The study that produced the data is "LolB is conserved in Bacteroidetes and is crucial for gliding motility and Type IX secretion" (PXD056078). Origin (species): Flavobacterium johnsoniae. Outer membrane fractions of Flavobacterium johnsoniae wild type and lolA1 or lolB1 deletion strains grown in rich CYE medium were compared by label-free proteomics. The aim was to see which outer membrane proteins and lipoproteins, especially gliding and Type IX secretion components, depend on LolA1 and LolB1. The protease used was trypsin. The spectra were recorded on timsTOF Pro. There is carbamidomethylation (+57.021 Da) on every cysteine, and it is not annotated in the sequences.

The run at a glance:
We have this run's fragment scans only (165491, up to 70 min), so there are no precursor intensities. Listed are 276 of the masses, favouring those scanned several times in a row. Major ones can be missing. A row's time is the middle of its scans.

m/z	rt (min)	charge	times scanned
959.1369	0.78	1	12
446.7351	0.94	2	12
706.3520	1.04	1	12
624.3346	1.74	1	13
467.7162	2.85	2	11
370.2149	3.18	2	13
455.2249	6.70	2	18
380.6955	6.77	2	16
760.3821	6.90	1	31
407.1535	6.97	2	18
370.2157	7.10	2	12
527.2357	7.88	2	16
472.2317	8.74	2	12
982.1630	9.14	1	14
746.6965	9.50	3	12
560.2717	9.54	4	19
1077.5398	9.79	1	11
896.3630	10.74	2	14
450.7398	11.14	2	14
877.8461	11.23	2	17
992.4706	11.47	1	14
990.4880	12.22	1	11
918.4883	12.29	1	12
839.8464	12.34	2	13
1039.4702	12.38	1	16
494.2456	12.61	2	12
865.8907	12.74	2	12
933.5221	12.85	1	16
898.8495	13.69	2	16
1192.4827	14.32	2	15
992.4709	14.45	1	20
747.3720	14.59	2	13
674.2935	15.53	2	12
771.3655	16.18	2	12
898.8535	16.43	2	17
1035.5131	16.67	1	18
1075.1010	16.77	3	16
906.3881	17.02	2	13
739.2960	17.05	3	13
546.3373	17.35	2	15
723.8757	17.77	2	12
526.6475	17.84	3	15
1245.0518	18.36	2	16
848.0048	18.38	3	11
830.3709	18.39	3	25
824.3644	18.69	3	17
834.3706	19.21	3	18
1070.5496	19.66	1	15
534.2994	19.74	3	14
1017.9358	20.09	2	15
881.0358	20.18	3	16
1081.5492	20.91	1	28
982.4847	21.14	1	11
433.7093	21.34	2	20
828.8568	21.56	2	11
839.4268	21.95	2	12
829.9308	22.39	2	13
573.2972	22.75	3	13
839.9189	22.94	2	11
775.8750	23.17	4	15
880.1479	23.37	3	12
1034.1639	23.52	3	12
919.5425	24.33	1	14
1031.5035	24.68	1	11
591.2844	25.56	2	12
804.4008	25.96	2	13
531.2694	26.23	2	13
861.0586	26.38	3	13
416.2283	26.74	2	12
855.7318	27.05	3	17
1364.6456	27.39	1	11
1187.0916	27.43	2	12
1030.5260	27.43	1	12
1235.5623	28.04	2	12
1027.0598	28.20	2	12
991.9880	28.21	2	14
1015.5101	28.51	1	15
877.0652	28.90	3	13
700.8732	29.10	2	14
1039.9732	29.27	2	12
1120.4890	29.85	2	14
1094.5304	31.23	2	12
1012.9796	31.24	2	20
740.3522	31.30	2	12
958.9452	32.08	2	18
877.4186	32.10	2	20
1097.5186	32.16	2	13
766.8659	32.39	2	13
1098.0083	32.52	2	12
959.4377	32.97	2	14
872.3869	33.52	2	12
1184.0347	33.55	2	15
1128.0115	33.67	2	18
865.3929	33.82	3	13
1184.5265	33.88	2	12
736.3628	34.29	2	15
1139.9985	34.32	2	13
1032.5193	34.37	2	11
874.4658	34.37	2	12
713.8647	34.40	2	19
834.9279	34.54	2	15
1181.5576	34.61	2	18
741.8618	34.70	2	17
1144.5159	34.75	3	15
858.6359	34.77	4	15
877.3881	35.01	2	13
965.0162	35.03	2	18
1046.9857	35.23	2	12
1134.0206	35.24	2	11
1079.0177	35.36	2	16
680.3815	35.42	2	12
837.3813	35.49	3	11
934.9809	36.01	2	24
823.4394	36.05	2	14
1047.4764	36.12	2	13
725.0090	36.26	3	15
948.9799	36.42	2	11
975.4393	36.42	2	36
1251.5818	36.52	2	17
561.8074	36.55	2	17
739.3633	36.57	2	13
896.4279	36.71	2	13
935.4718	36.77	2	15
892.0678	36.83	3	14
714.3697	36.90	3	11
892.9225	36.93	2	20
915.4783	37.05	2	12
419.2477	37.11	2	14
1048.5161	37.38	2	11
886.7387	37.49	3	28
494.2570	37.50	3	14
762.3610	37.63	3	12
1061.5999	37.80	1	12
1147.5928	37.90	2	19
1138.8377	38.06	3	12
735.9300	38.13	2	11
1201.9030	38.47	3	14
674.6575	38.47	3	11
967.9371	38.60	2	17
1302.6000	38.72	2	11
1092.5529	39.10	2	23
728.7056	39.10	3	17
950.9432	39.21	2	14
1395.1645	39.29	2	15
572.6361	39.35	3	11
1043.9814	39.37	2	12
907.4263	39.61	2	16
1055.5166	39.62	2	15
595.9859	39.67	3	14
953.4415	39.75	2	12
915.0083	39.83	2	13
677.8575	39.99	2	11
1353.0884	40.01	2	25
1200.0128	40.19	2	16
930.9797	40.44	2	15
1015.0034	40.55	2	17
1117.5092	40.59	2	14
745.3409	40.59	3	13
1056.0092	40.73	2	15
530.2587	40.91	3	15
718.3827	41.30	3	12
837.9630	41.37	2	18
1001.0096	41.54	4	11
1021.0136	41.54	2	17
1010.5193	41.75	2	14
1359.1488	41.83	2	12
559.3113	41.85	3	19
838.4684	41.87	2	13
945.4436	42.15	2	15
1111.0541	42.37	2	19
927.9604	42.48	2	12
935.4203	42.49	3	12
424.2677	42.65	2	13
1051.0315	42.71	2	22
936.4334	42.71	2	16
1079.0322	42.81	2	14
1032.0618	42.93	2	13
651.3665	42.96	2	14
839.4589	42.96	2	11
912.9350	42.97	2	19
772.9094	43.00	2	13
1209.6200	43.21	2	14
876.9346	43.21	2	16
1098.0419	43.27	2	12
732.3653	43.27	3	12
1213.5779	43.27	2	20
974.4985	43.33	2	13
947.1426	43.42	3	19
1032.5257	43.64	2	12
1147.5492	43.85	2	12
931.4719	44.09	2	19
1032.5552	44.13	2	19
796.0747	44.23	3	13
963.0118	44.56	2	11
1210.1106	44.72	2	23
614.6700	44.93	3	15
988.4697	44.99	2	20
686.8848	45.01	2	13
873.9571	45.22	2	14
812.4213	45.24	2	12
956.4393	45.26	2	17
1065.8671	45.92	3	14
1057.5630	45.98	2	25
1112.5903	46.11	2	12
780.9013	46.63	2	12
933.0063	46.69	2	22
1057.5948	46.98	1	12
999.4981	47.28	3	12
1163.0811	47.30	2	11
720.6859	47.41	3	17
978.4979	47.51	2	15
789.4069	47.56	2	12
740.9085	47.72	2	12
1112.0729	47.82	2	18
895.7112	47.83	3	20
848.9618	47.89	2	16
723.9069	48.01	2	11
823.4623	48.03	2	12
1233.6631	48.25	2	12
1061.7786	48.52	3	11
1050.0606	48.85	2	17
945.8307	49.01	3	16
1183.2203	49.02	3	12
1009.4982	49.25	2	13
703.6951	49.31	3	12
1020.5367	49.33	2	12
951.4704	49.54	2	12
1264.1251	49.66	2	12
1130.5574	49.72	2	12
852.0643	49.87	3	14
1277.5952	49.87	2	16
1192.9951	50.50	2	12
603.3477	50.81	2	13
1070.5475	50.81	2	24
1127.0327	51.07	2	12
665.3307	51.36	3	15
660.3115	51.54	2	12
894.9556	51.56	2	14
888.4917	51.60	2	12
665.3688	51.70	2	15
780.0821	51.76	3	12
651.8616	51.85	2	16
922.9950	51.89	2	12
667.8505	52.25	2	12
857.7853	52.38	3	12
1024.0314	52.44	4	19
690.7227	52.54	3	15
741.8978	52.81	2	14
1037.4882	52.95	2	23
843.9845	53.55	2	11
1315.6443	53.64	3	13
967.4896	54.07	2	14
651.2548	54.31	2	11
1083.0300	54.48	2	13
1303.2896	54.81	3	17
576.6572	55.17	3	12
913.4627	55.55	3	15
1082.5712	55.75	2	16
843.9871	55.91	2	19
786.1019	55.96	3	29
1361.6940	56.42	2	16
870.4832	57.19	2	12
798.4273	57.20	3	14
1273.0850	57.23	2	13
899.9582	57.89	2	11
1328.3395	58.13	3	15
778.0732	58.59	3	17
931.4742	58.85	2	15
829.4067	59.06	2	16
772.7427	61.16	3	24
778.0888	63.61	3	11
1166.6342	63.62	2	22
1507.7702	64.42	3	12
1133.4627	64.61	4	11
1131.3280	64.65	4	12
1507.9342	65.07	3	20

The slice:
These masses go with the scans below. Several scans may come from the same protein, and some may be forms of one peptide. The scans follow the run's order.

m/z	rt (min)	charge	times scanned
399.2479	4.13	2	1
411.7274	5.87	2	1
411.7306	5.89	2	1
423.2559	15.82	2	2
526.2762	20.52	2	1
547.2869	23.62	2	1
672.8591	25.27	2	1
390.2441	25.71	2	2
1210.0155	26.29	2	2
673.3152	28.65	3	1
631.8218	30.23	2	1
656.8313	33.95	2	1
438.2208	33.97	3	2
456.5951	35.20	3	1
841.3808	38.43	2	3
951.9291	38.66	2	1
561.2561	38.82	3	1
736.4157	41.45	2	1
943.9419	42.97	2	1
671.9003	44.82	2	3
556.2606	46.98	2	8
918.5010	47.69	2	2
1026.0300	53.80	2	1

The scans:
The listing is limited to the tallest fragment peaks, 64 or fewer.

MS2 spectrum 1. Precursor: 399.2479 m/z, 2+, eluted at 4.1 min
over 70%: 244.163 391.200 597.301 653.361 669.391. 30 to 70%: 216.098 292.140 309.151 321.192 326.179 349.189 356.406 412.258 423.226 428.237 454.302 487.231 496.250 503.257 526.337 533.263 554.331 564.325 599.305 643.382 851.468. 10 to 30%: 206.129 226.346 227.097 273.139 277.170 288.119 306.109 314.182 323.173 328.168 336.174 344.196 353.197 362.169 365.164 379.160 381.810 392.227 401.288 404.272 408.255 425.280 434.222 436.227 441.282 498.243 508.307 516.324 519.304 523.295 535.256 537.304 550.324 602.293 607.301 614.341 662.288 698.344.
Peptide candidates: no peptide assigned

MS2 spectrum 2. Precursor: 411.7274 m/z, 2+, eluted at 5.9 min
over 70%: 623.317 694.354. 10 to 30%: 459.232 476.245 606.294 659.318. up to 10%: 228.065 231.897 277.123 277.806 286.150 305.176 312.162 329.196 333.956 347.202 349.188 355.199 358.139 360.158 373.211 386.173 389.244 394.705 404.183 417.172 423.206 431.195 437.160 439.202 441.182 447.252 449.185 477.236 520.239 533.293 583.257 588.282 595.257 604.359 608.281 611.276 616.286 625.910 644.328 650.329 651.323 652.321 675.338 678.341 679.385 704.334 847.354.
Peptide candidates:
* KAFETAR (almost certain, 99%)
From: UDP-N-acetylglucosamine diphosphorylase/glucosamine-1-phosphate N-acetyltransferase (SAMN05444388_10389, A0A1M5KII4)
Explained peaks: [(623.317, "y5"), (312.162, "y5 2+"), (694.354, "y6"), (606.294, "y5-NH3"), (329.196, "b3-H2O")]

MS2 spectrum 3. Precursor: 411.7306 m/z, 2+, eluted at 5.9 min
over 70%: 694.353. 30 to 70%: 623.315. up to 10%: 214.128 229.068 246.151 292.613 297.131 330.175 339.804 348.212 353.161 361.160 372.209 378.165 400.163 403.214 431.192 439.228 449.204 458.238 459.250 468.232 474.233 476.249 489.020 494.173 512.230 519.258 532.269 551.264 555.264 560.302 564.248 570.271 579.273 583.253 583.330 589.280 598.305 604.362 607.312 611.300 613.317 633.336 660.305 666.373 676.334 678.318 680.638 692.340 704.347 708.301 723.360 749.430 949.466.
Peptide candidates:
* KAFETAR (more likely than not, 70%)
From: UDP-N-acetylglucosamine diphosphorylase/glucosamine-1-phosphate N-acetyltransferase (SAMN05444388_10389, A0A1M5KII4), if the peptide is right
Explained peaks: [(623.315, "y5"), (694.353, "y6"), (476.249, "b4"), (676.334, "y6-H2O"), (330.175, "b3-NH3"), (458.238, "b4-H2O"), (403.214, "parent-NH3 2+"), (378.165, "internal FET"), (449.204, "internal AFET")]

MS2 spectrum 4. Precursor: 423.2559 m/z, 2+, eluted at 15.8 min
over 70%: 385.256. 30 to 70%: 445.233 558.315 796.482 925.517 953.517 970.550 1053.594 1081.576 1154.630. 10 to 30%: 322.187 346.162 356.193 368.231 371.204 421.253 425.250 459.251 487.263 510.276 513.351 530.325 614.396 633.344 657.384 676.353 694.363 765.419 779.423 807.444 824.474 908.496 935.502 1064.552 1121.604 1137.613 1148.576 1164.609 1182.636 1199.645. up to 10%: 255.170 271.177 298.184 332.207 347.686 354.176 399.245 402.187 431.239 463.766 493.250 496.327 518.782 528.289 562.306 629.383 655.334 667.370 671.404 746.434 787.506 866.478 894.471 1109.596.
Peptide candidates:
* VLAHHVLG (highly likely, 90%)
From: PH domain-containing protein (SAMN05444388_103207, A0A1M5KTL5)
Explained peaks: [(425.250, "y4"), (562.306, "y5"), (633.344, "y6"), (746.434, "y7"), (421.253, "b4"), (558.315, "b5"), (657.384, "b6"), (629.383, "a6")]

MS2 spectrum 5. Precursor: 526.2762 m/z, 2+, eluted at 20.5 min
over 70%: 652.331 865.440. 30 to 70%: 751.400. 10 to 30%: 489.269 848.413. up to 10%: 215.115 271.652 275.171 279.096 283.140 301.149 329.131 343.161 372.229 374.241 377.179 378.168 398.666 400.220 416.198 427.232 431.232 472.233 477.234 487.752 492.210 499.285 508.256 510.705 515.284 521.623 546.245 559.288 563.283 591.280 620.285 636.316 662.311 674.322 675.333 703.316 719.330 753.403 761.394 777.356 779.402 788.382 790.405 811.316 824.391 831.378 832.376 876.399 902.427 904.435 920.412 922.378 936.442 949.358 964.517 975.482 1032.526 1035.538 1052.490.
Peptide candidates:
* SVNVYDVQK (almost certain, 99%)
From: PH domain-containing protein (SAMN05444388_103207, A0A1M5KTL5)
Explained peaks: [(275.171, "y2"), (374.241, "y3"), (489.269, "y4"), (652.331, "y5"), (751.400, "y6"), (865.440, "y7"), (964.517, "y8"), (301.149, "b3"), (400.220, "b4"), (563.283, "b5"), (848.413, "y7-NH3"), (283.140, "b3-H2O"), (279.096, "internal YD"), (343.161, "internal DVQ"), (378.168, "internal VYD"), (477.234, "internal VYDV"), (492.210, "internal NVYD")]

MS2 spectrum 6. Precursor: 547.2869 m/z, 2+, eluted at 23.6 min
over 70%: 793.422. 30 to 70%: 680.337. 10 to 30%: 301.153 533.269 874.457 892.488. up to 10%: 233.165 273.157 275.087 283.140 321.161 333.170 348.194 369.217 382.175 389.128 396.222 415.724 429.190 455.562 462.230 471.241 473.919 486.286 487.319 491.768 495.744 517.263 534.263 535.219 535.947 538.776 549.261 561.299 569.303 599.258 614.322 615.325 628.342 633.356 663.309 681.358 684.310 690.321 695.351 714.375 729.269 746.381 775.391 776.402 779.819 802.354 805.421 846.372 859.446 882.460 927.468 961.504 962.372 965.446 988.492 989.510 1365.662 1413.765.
Peptide candidates:
* NSVLFANSNK (almost certain, 99%)
From: UDP-N-acetylglucosamine diphosphorylase/glucosamine-1-phosphate N-acetyltransferase (SAMN05444388_10389, A0A1M5KII4)
Explained peaks: [(348.194, "y3"), (462.230, "y4"), (533.269, "y5"), (680.337, "y6"), (793.422, "y7"), (892.488, "y8"), (301.153, "b3"), (561.299, "b5"), (746.381, "b7"), (663.309, "y6-NH3"), (776.402, "y7-NH3"), (961.504, "y9-H2O"), (283.140, "b3-H2O"), (396.222, "b4-H2O"), (614.322, "b6-H2O"), (615.325, "b6-NH3"), (273.157, "a3"), (538.776, "parent-NH3 2+")]

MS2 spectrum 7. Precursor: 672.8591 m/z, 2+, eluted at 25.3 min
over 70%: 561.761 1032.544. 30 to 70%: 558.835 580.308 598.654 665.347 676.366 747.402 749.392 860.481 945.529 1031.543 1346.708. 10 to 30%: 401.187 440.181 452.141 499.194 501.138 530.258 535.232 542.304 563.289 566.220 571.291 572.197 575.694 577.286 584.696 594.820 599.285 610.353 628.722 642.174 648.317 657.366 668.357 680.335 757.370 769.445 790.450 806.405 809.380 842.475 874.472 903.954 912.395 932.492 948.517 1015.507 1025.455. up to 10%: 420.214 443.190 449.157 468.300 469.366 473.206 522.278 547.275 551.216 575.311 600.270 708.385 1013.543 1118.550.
Peptide candidates: no confident match

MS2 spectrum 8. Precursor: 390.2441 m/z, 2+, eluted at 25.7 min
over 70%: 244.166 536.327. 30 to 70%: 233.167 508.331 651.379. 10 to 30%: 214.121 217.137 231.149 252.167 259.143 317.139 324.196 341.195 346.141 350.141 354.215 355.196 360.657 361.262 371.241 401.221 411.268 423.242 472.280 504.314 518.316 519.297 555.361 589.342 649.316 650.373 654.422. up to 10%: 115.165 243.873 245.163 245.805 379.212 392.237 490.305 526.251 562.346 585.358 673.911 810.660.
Peptide candidates:
* KS(-h2o)QPIPK (more likely than not, 70%)
From: UDP-N-acetylglucosamine diphosphorylase/glucosamine-1-phosphate N-acetyltransferase (SAMN05444388_10389, A0A1M5KII4), if the peptide is right
Explained peaks: [(244.166, "y2"), (651.379, "y6"), (423.242, "b4"), (536.327, "b5"), (518.316, "b5-H2O"), (519.297, "b5-NH3")]

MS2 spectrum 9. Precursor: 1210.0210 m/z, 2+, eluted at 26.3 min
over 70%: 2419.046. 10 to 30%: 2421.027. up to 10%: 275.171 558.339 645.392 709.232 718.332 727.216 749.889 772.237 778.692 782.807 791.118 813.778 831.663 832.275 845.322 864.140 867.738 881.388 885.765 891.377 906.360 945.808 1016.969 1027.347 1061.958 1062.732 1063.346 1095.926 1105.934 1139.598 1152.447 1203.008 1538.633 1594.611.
Peptide candidates:
* GSVQTSCGGASSASGPFYCPADQK (about even, 60%)
From: Metalloprotease (SAMN05444388_102247, A0A1M5IV71), if the peptide is right
Explained peaks: [(275.171, "y2"), (718.332, "y6"), (881.388, "y7"), (1538.633, "b17")]

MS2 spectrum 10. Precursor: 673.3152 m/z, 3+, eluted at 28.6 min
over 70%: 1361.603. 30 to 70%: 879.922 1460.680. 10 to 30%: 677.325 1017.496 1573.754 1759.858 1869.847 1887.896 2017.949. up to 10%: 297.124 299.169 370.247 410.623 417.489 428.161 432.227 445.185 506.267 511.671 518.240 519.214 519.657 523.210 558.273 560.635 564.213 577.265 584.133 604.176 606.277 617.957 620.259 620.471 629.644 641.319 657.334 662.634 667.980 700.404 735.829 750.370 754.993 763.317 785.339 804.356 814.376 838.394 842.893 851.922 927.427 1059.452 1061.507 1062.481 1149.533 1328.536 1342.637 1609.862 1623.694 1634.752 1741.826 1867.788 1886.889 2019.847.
Peptide candidates:
* MQGQIVPDSFTHGTSEQR (almost certain, 99%)
From: Metalloprotease (SAMN05444388_102247, A0A1M5IV71)
Explained peaks: [(432.227, "y3"), (677.325, "y6"), (814.376, "y7"), (1062.481, "y9"), (1149.533, "y10"), (1361.603, "y12"), (1460.680, "y13"), (1573.754, "y14"), (879.922, "y16 2+"), (1886.889, "y17"), (445.185, "b4"), (558.273, "b5"), (657.334, "b6"), (842.893, "y15-NH3 2+"), (1741.826, "y16-NH3"), (1869.847, "y17-NH3"), (428.161, "b4-NH3"), (785.339, "b15-NH3 2+"), (299.169, "internal GQI"), (1887.896, "y17 M+1")]

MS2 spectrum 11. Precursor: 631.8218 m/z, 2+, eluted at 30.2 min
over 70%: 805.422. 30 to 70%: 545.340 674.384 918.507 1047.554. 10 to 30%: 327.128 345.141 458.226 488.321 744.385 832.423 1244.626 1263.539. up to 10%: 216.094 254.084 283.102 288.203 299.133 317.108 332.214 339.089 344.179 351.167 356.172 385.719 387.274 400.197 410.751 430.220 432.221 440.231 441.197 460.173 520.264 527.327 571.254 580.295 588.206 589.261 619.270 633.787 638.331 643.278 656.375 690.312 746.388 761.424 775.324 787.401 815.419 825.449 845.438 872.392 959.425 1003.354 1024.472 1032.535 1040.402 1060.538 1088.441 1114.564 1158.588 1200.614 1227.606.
Peptide candidates:
* NTEIMEGTVIR (almost certain, 99%)
From: UDP-N-acetylglucosamine diphosphorylase/glucosamine-1-phosphate N-acetyltransferase (SAMN05444388_10389, A0A1M5KII4)
Explained peaks: [(288.203, "y2"), (387.274, "y3"), (488.321, "y4"), (545.340, "y5"), (674.384, "y6"), (805.422, "y7"), (918.507, "y8"), (1047.554, "y9"), (216.094, "b2"), (345.141, "b3"), (458.226, "b4"), (589.261, "b5"), (775.324, "b7"), (527.327, "y5-H2O"), (656.375, "y6-H2O"), (787.401, "y7-H2O"), (327.128, "b3-H2O"), (441.197, "b4-NH3"), (571.254, "b5-H2O"), (344.179, "internal TEI")]

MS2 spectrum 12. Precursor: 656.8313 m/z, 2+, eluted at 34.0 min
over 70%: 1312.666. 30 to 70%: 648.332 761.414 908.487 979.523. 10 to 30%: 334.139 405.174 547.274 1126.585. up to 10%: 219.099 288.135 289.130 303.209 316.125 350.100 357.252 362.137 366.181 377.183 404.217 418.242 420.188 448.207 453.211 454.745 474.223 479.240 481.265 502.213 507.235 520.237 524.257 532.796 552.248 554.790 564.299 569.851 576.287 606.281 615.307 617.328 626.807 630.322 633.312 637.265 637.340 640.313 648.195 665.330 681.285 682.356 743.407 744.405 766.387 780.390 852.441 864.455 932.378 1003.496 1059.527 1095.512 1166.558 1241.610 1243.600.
Peptide candidates:
* ADFAFLTEDRK (almost certain, 99%)
From: UDP-N-acetylglucosamine diphosphorylase/glucosamine-1-phosphate N-acetyltransferase (SAMN05444388_10389, A0A1M5KII4)
Explained peaks: [(303.209, "y2"), (418.242, "y3"), (547.274, "y4"), (648.332, "y5"), (761.414, "y6"), (908.487, "y7"), (454.745, "y7 2+"), (979.523, "y8"), (1126.585, "y9"), (1241.610, "y10"), (334.139, "b3"), (405.174, "b4"), (552.248, "b5"), (665.330, "b6"), (766.387, "b7"), (1166.558, "b10"), (630.322, "y5-H2O"), (743.407, "y6-H2O"), (481.265, "y8-H2O 2+"), (554.790, "y9-H2O 2+"), (316.125, "b3-H2O"), (377.183, "a4"), (366.181, "internal FAF")]

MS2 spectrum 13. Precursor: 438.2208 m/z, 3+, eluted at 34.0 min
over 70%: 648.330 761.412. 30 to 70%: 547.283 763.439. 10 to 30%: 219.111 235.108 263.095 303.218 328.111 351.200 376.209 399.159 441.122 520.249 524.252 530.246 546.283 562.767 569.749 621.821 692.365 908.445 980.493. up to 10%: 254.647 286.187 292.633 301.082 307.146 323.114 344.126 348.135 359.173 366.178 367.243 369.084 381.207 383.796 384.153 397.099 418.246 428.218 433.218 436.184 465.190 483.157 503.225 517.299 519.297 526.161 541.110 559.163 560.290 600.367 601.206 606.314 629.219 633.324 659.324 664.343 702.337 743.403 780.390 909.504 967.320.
The same neutral mass as scan 12, at another charge and at about the same time. The peaks in common include scan 12's y2, y3, y4, y5 and y6.
Peptide candidates:
* ADFAFLTEDRK (almost certain, 99%)
From: UDP-N-acetylglucosamine diphosphorylase/glucosamine-1-phosphate N-acetyltransferase (SAMN05444388_10389, A0A1M5KII4)
Explained peaks: [(303.218, "y2"), (418.246, "y3"), (547.283, "y4"), (648.330, "y5"), (761.412, "y6"), (381.207, "y6 2+"), (286.187, "y2-NH3"), (743.403, "y6-H2O"), (366.178, "internal FAF")]

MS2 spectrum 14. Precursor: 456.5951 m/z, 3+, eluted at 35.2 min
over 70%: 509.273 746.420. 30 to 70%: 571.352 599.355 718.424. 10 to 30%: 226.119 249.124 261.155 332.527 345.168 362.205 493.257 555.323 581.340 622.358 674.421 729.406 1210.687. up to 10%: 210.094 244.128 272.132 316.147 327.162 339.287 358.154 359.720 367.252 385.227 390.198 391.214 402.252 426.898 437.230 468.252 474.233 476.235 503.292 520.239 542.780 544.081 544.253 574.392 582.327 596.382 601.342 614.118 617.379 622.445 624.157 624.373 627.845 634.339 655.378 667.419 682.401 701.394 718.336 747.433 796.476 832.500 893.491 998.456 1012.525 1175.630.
Peptide candidates:
* LIRDTFIFTNK (almost certain, 99%)
From: PH domain-containing protein (SAMN05444388_103207, A0A1M5KTL5)
Explained peaks: [(261.155, "y2"), (362.205, "y3"), (509.273, "y4"), (622.358, "y5"), (493.257, "y8 2+"), (627.845, "y10 2+"), (599.355, "b5"), (746.420, "b6"), (244.128, "y2-NH3"), (581.340, "b5-H2O"), (582.327, "b5-NH3"), (729.406, "b6-NH3"), (718.424, "a6"), (249.124, "internal TF")]

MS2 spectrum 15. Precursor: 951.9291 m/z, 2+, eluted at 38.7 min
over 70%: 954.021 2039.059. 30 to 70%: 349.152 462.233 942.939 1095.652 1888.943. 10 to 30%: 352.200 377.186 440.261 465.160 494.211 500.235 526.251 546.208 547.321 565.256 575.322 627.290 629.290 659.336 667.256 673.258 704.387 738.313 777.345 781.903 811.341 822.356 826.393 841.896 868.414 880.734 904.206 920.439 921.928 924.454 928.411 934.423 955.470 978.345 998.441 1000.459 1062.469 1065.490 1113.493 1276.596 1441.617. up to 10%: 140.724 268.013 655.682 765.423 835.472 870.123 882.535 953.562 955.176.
Peptide candidates:
* YGQLLTDNEEIEM(ox)GFK (highly likely, 90%)
From: PH domain-containing protein (SAMN05444388_103207, A0A1M5KTL5)
Explained peaks: [(627.290, "y5"), (998.441, "y8"), (841.896, "y14 2+"), (349.152, "b3"), (462.233, "b4"), (575.322, "b5"), (1276.596, "b11"), (659.336, "b6-NH3"), (547.321, "a5"), (942.939, "parent-H2O 2+")]

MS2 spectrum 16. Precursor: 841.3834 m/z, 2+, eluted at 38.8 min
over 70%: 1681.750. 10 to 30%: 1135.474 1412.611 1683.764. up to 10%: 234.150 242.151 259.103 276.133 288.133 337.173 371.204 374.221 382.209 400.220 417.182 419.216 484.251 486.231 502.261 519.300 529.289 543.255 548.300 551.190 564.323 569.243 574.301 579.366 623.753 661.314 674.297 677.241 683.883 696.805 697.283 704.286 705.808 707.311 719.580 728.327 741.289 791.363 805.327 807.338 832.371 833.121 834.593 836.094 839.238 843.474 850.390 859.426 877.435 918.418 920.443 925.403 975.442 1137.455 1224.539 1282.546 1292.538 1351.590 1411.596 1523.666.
Peptide candidates:
* TGLQFCGLMMGDHSK (almost certain, 99%)
From: UDP-N-acetylglucosamine diphosphorylase/glucosamine-1-phosphate N-acetyltransferase (SAMN05444388_10389, A0A1M5KII4)
Explained peaks: [(371.204, "y3"), (486.231, "y4"), (543.255, "y5"), (674.297, "y6"), (805.327, "y7"), (918.418, "y8"), (975.442, "y9"), (1135.474, "y10"), (1282.546, "y11"), (705.808, "y12 2+"), (1523.666, "y13"), (400.220, "b4"), (707.311, "b6"), (877.435, "b8"), (696.805, "y12-H2O 2+"), (697.283, "y12-NH3 2+"), (382.209, "b4-H2O"), (859.426, "b8-H2O"), (832.371, "parent-H2O 2+"), (1681.750, "parent")]

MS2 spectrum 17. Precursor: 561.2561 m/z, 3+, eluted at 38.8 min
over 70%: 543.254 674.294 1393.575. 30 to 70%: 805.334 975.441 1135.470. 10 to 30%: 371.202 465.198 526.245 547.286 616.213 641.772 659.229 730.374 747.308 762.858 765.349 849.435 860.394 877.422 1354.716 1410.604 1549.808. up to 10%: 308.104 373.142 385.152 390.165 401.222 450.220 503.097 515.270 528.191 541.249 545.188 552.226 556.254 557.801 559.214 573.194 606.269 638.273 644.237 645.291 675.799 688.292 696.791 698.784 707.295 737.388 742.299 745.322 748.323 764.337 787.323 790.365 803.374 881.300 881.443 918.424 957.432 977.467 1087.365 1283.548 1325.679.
The same neutral mass as scan 16, at another charge and at about the same time. Shared peaks include that scan's b8, y3, y5, y6, y7, y8, y9 and y10.
Peptide candidates:
* TGLQFCGLMMGDHSK (almost certain, 99%)
From: UDP-N-acetylglucosamine diphosphorylase/glucosamine-1-phosphate N-acetyltransferase (SAMN05444388_10389, A0A1M5KII4)
Explained peaks: [(371.202, "y3"), (543.254, "y5"), (674.294, "y6"), (805.334, "y7"), (918.424, "y8"), (975.441, "y9"), (1135.470, "y10"), (641.772, "y11 2+"), (1410.604, "y12"), (547.286, "b5"), (764.337, "b7"), (877.422, "b8"), (787.323, "y7-H2O"), (957.432, "y9-H2O"), (1393.575, "y12-NH3"), (696.791, "y12-H2O 2+"), (747.308, "b7-NH3"), (860.394, "b8-NH3"), (849.435, "a8"), (308.104, "internal FC")]

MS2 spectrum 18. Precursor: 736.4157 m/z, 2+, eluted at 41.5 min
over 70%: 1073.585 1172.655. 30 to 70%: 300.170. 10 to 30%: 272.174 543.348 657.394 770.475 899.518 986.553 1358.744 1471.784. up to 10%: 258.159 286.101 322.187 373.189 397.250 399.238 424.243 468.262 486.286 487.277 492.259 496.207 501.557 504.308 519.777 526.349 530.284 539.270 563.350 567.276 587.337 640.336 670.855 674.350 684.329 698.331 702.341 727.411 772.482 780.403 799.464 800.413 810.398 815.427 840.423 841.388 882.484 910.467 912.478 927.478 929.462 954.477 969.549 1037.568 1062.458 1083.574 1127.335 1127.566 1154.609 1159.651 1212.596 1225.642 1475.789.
Peptide candidates:
* IWVSSELNPSIVK (more likely than not, 70%)
* IWVSSEINPSIVK (less likely, 30%)
From: PH domain-containing protein (SAMN05444388_103207, A0A1M5KTL5)
Explained peaks for the first candidate: [(543.348, "y5"), (657.394, "y6"), (770.475, "y7"), (899.518, "y8"), (986.553, "y9"), (1073.585, "y10"), (1172.655, "y11"), (1358.744, "y12"), (300.170, "b2"), (399.238, "b3"), (702.341, "b6"), (815.427, "b7"), (929.462, "b8"), (882.484, "y8-NH3"), (670.855, "y12-H2O 2+"), (468.262, "b4-H2O"), (684.329, "b6-H2O"), (272.174, "a2"), (674.350, "a6"), (727.411, "parent-H2O 2+"), (373.189, "internal WVS")]

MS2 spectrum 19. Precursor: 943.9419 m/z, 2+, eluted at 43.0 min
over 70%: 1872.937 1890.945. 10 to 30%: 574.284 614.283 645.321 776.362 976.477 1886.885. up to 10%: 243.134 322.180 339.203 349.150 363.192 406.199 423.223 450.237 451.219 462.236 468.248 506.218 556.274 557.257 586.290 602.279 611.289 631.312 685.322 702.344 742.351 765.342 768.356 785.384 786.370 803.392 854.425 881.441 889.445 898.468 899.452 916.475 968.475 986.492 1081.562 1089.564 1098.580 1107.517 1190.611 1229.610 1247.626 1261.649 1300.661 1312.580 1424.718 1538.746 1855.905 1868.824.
Peptide candidates:
* YGQLLTDNEEIEMGFK (highly likely, 90%)
From: PH domain-containing protein (SAMN05444388_103207, A0A1M5KTL5)
Explained peaks: [(611.289, "y5"), (1312.580, "y11"), (1538.746, "y13"), (349.150, "b3"), (462.236, "b4"), (1886.885, "parent")]

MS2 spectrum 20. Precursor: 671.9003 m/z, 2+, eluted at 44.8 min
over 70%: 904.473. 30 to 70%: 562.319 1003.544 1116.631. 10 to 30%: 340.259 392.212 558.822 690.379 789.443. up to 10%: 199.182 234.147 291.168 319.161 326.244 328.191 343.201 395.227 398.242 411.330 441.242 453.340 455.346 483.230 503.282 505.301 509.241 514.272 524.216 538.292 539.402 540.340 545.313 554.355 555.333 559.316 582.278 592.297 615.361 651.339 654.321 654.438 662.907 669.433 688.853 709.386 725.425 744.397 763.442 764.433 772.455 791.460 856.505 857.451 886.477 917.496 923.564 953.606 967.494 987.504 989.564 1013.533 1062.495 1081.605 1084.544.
Peptide candidates:
* LILVDVQGLTGSK (almost certain, 99%)
From: PH domain-containing protein (SAMN05444388_103207, A0A1M5KTL5)
Explained peaks: [(234.147, "y2"), (291.168, "y3"), (392.212, "y4"), (505.301, "y5"), (562.319, "y6"), (690.379, "y7"), (789.443, "y8"), (395.227, "y8 2+"), (904.473, "y9"), (1003.544, "y10"), (1116.631, "y11"), (558.822, "y11 2+"), (615.361, "y12 2+"), (340.259, "b3"), (554.355, "b5"), (886.477, "y9-H2O"), (199.182, "a2"), (662.907, "parent-H2O 2+"), (326.244, "internal ILV"), (398.242, "internal VQGL")]

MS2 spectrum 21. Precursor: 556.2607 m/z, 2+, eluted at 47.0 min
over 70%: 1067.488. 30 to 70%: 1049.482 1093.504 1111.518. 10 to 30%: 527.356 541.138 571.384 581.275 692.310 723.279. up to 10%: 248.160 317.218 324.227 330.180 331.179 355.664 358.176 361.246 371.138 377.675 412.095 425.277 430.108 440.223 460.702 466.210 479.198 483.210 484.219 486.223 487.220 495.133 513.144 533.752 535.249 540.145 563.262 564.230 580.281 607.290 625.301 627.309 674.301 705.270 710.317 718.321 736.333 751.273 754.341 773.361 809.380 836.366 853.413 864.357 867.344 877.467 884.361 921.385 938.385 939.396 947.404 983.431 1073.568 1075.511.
Peptide candidates: unknown

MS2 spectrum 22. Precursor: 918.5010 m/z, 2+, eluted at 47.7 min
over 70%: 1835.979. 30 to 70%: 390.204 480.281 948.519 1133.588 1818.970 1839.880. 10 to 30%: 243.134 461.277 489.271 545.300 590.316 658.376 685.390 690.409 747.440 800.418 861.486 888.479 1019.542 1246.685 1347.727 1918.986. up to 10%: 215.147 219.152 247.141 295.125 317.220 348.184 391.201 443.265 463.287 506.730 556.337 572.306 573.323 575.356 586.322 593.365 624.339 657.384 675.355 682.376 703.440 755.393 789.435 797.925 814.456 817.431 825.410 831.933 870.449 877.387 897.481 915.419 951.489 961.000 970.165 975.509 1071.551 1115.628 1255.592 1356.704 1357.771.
Peptide candidates:
* LEFVTLNASNGPIYIGK (almost certain, 99%)
From: UDP-N-acetylglucosamine diphosphorylase/glucosamine-1-phosphate N-acetyltransferase (SAMN05444388_10389, A0A1M5KII4)
Explained peaks: [(317.220, "y3"), (480.281, "y4"), (593.365, "y5"), (690.409, "y6"), (747.440, "y7"), (861.486, "y8"), (948.519, "y9"), (1019.542, "y10"), (1133.588, "y11"), (1246.685, "y12"), (1347.727, "y13"), (243.134, "b2"), (390.204, "b3"), (489.271, "b4"), (590.316, "b5"), (817.431, "b7"), (888.479, "b8"), (975.509, "b9"), (1356.704, "b13"), (572.306, "b5-H2O"), (685.390, "b6-H2O"), (800.418, "b7-NH3"), (1071.551, "b10-H2O"), (461.277, "a4"), (1835.979, "parent")]

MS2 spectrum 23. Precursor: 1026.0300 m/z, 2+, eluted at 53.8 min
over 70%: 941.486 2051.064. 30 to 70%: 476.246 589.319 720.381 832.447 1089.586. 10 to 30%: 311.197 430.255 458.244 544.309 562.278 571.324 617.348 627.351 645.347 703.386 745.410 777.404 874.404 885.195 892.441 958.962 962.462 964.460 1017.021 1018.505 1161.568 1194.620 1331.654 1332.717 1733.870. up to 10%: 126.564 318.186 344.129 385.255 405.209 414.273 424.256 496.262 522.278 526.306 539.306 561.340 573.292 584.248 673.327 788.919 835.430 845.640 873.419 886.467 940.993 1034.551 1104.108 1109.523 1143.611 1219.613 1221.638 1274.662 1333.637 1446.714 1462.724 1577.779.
Peptide candidates:
* GIFSALMGNAGTVSQEDLLK (almost certain, 99%)
From: PH domain-containing protein (SAMN05444388_103207, A0A1M5KTL5)
Explained peaks: [(617.348, "y5"), (745.410, "y6"), (832.447, "y7"), (1089.586, "y10"), (1274.662, "y12"), (1331.654, "y13"), (1462.724, "y14"), (1733.870, "y17"), (940.993, "y18 2+"), (318.186, "b3"), (405.209, "b4"), (476.246, "b5"), (720.381, "b7"), (777.404, "b8"), (962.462, "b10"), (1219.613, "b13"), (1143.611, "y11-NH3"), (458.244, "b5-H2O"), (571.324, "b6-H2O"), (873.419, "b9-H2O"), (874.404, "b9-NH3"), (1017.021, "parent-H2O 2+"), (2051.064, "parent")]

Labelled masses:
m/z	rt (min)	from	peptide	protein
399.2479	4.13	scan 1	unknown	-
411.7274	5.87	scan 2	KAFETAR	UDP-N-acetylglucosamine diphosphorylase/glucosamine-1-phosphate N-acetyltransferase (A0A1M5KII4)
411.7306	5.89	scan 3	KAFETAR (uncertain)	UDP-N-acetylglucosamine diphosphorylase/glucosamine-1-phosphate N-acetyltransferase (A0A1M5KII4), if the peptide is right
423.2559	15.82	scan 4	VLAHHVLG	PH domain-containing protein (A0A1M5KTL5)
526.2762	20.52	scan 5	SVNVYDVQK	PH domain-containing protein (A0A1M5KTL5)
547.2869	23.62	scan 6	NSVLFANSNK	UDP-N-acetylglucosamine diphosphorylase/glucosamine-1-phosphate N-acetyltransferase (A0A1M5KII4)
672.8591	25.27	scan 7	unknown	-
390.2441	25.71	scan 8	KS(-h2o)QPIPK (uncertain)	UDP-N-acetylglucosamine diphosphorylase/glucosamine-1-phosphate N-acetyltransferase (A0A1M5KII4), if the peptide is right
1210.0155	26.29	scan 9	GSVQTSCGGASSASGPFYCPADQK (uncertain)	Metalloprotease (A0A1M5IV71), if the peptide is right
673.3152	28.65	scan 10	MQGQIVPDSFTHGTSEQR	Metalloprotease (A0A1M5IV71)
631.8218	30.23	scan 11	NTEIMEGTVIR	UDP-N-acetylglucosamine diphosphorylase/glucosamine-1-phosphate N-acetyltransferase (A0A1M5KII4)
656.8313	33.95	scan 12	ADFAFLTEDRK	UDP-N-acetylglucosamine diphosphorylase/glucosamine-1-phosphate N-acetyltransferase (A0A1M5KII4)
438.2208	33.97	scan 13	ADFAFLTEDRK	UDP-N-acetylglucosamine diphosphorylase/glucosamine-1-phosphate N-acetyltransferase (A0A1M5KII4)
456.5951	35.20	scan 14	LIRDTFIFTNK	PH domain-containing protein (A0A1M5KTL5)
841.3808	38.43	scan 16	TGLQFCGLMMGDHSK	UDP-N-acetylglucosamine diphosphorylase/glucosamine-1-phosphate N-acetyltransferase (A0A1M5KII4)
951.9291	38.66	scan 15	YGQLLTDNEEIEM(ox)GFK	PH domain-containing protein (A0A1M5KTL5)
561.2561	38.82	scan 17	TGLQFCGLMMGDHSK	UDP-N-acetylglucosamine diphosphorylase/glucosamine-1-phosphate N-acetyltransferase (A0A1M5KII4)
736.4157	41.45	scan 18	IWVSSELNPSIVK (I or L uncertain)	PH domain-containing protein (A0A1M5KTL5)
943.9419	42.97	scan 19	YGQLLTDNEEIEMGFK	PH domain-containing protein (A0A1M5KTL5)
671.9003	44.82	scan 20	LILVDVQGLTGSK	PH domain-containing protein (A0A1M5KTL5)
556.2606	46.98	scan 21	unknown	-
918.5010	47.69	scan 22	LEFVTLNASNGPIYIGK	UDP-N-acetylglucosamine diphosphorylase/glucosamine-1-phosphate N-acetyltransferase (A0A1M5KII4)
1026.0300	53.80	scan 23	GIFSALMGNAGTVSQEDLLK	PH domain-containing protein (A0A1M5KTL5)

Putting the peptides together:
- Scans 2, 6, 11, 12, 13, 16, 17 and 22: 6 peptides of UDP-N-acetylglucosamine diphosphorylase/glucosamine-1-phosphate N-acetyltransferase (SAMN05444388_10389, A0A1M5KII4). These scans cover residues 142-152, 176-203, 238-247, 293-307 and 354-360 of its 391 residues. Scans 3 and 8 may belong here too.
- Scans 4, 5, 14, 15, 18, 19, 20 and 23: 7 peptides of PH domain-containing protein (SAMN05444388_103207, A0A1M5KTL5). These scans cover residues 2-21, 23-49, 51-63, 93-105 and 110-126 of its 126 residues.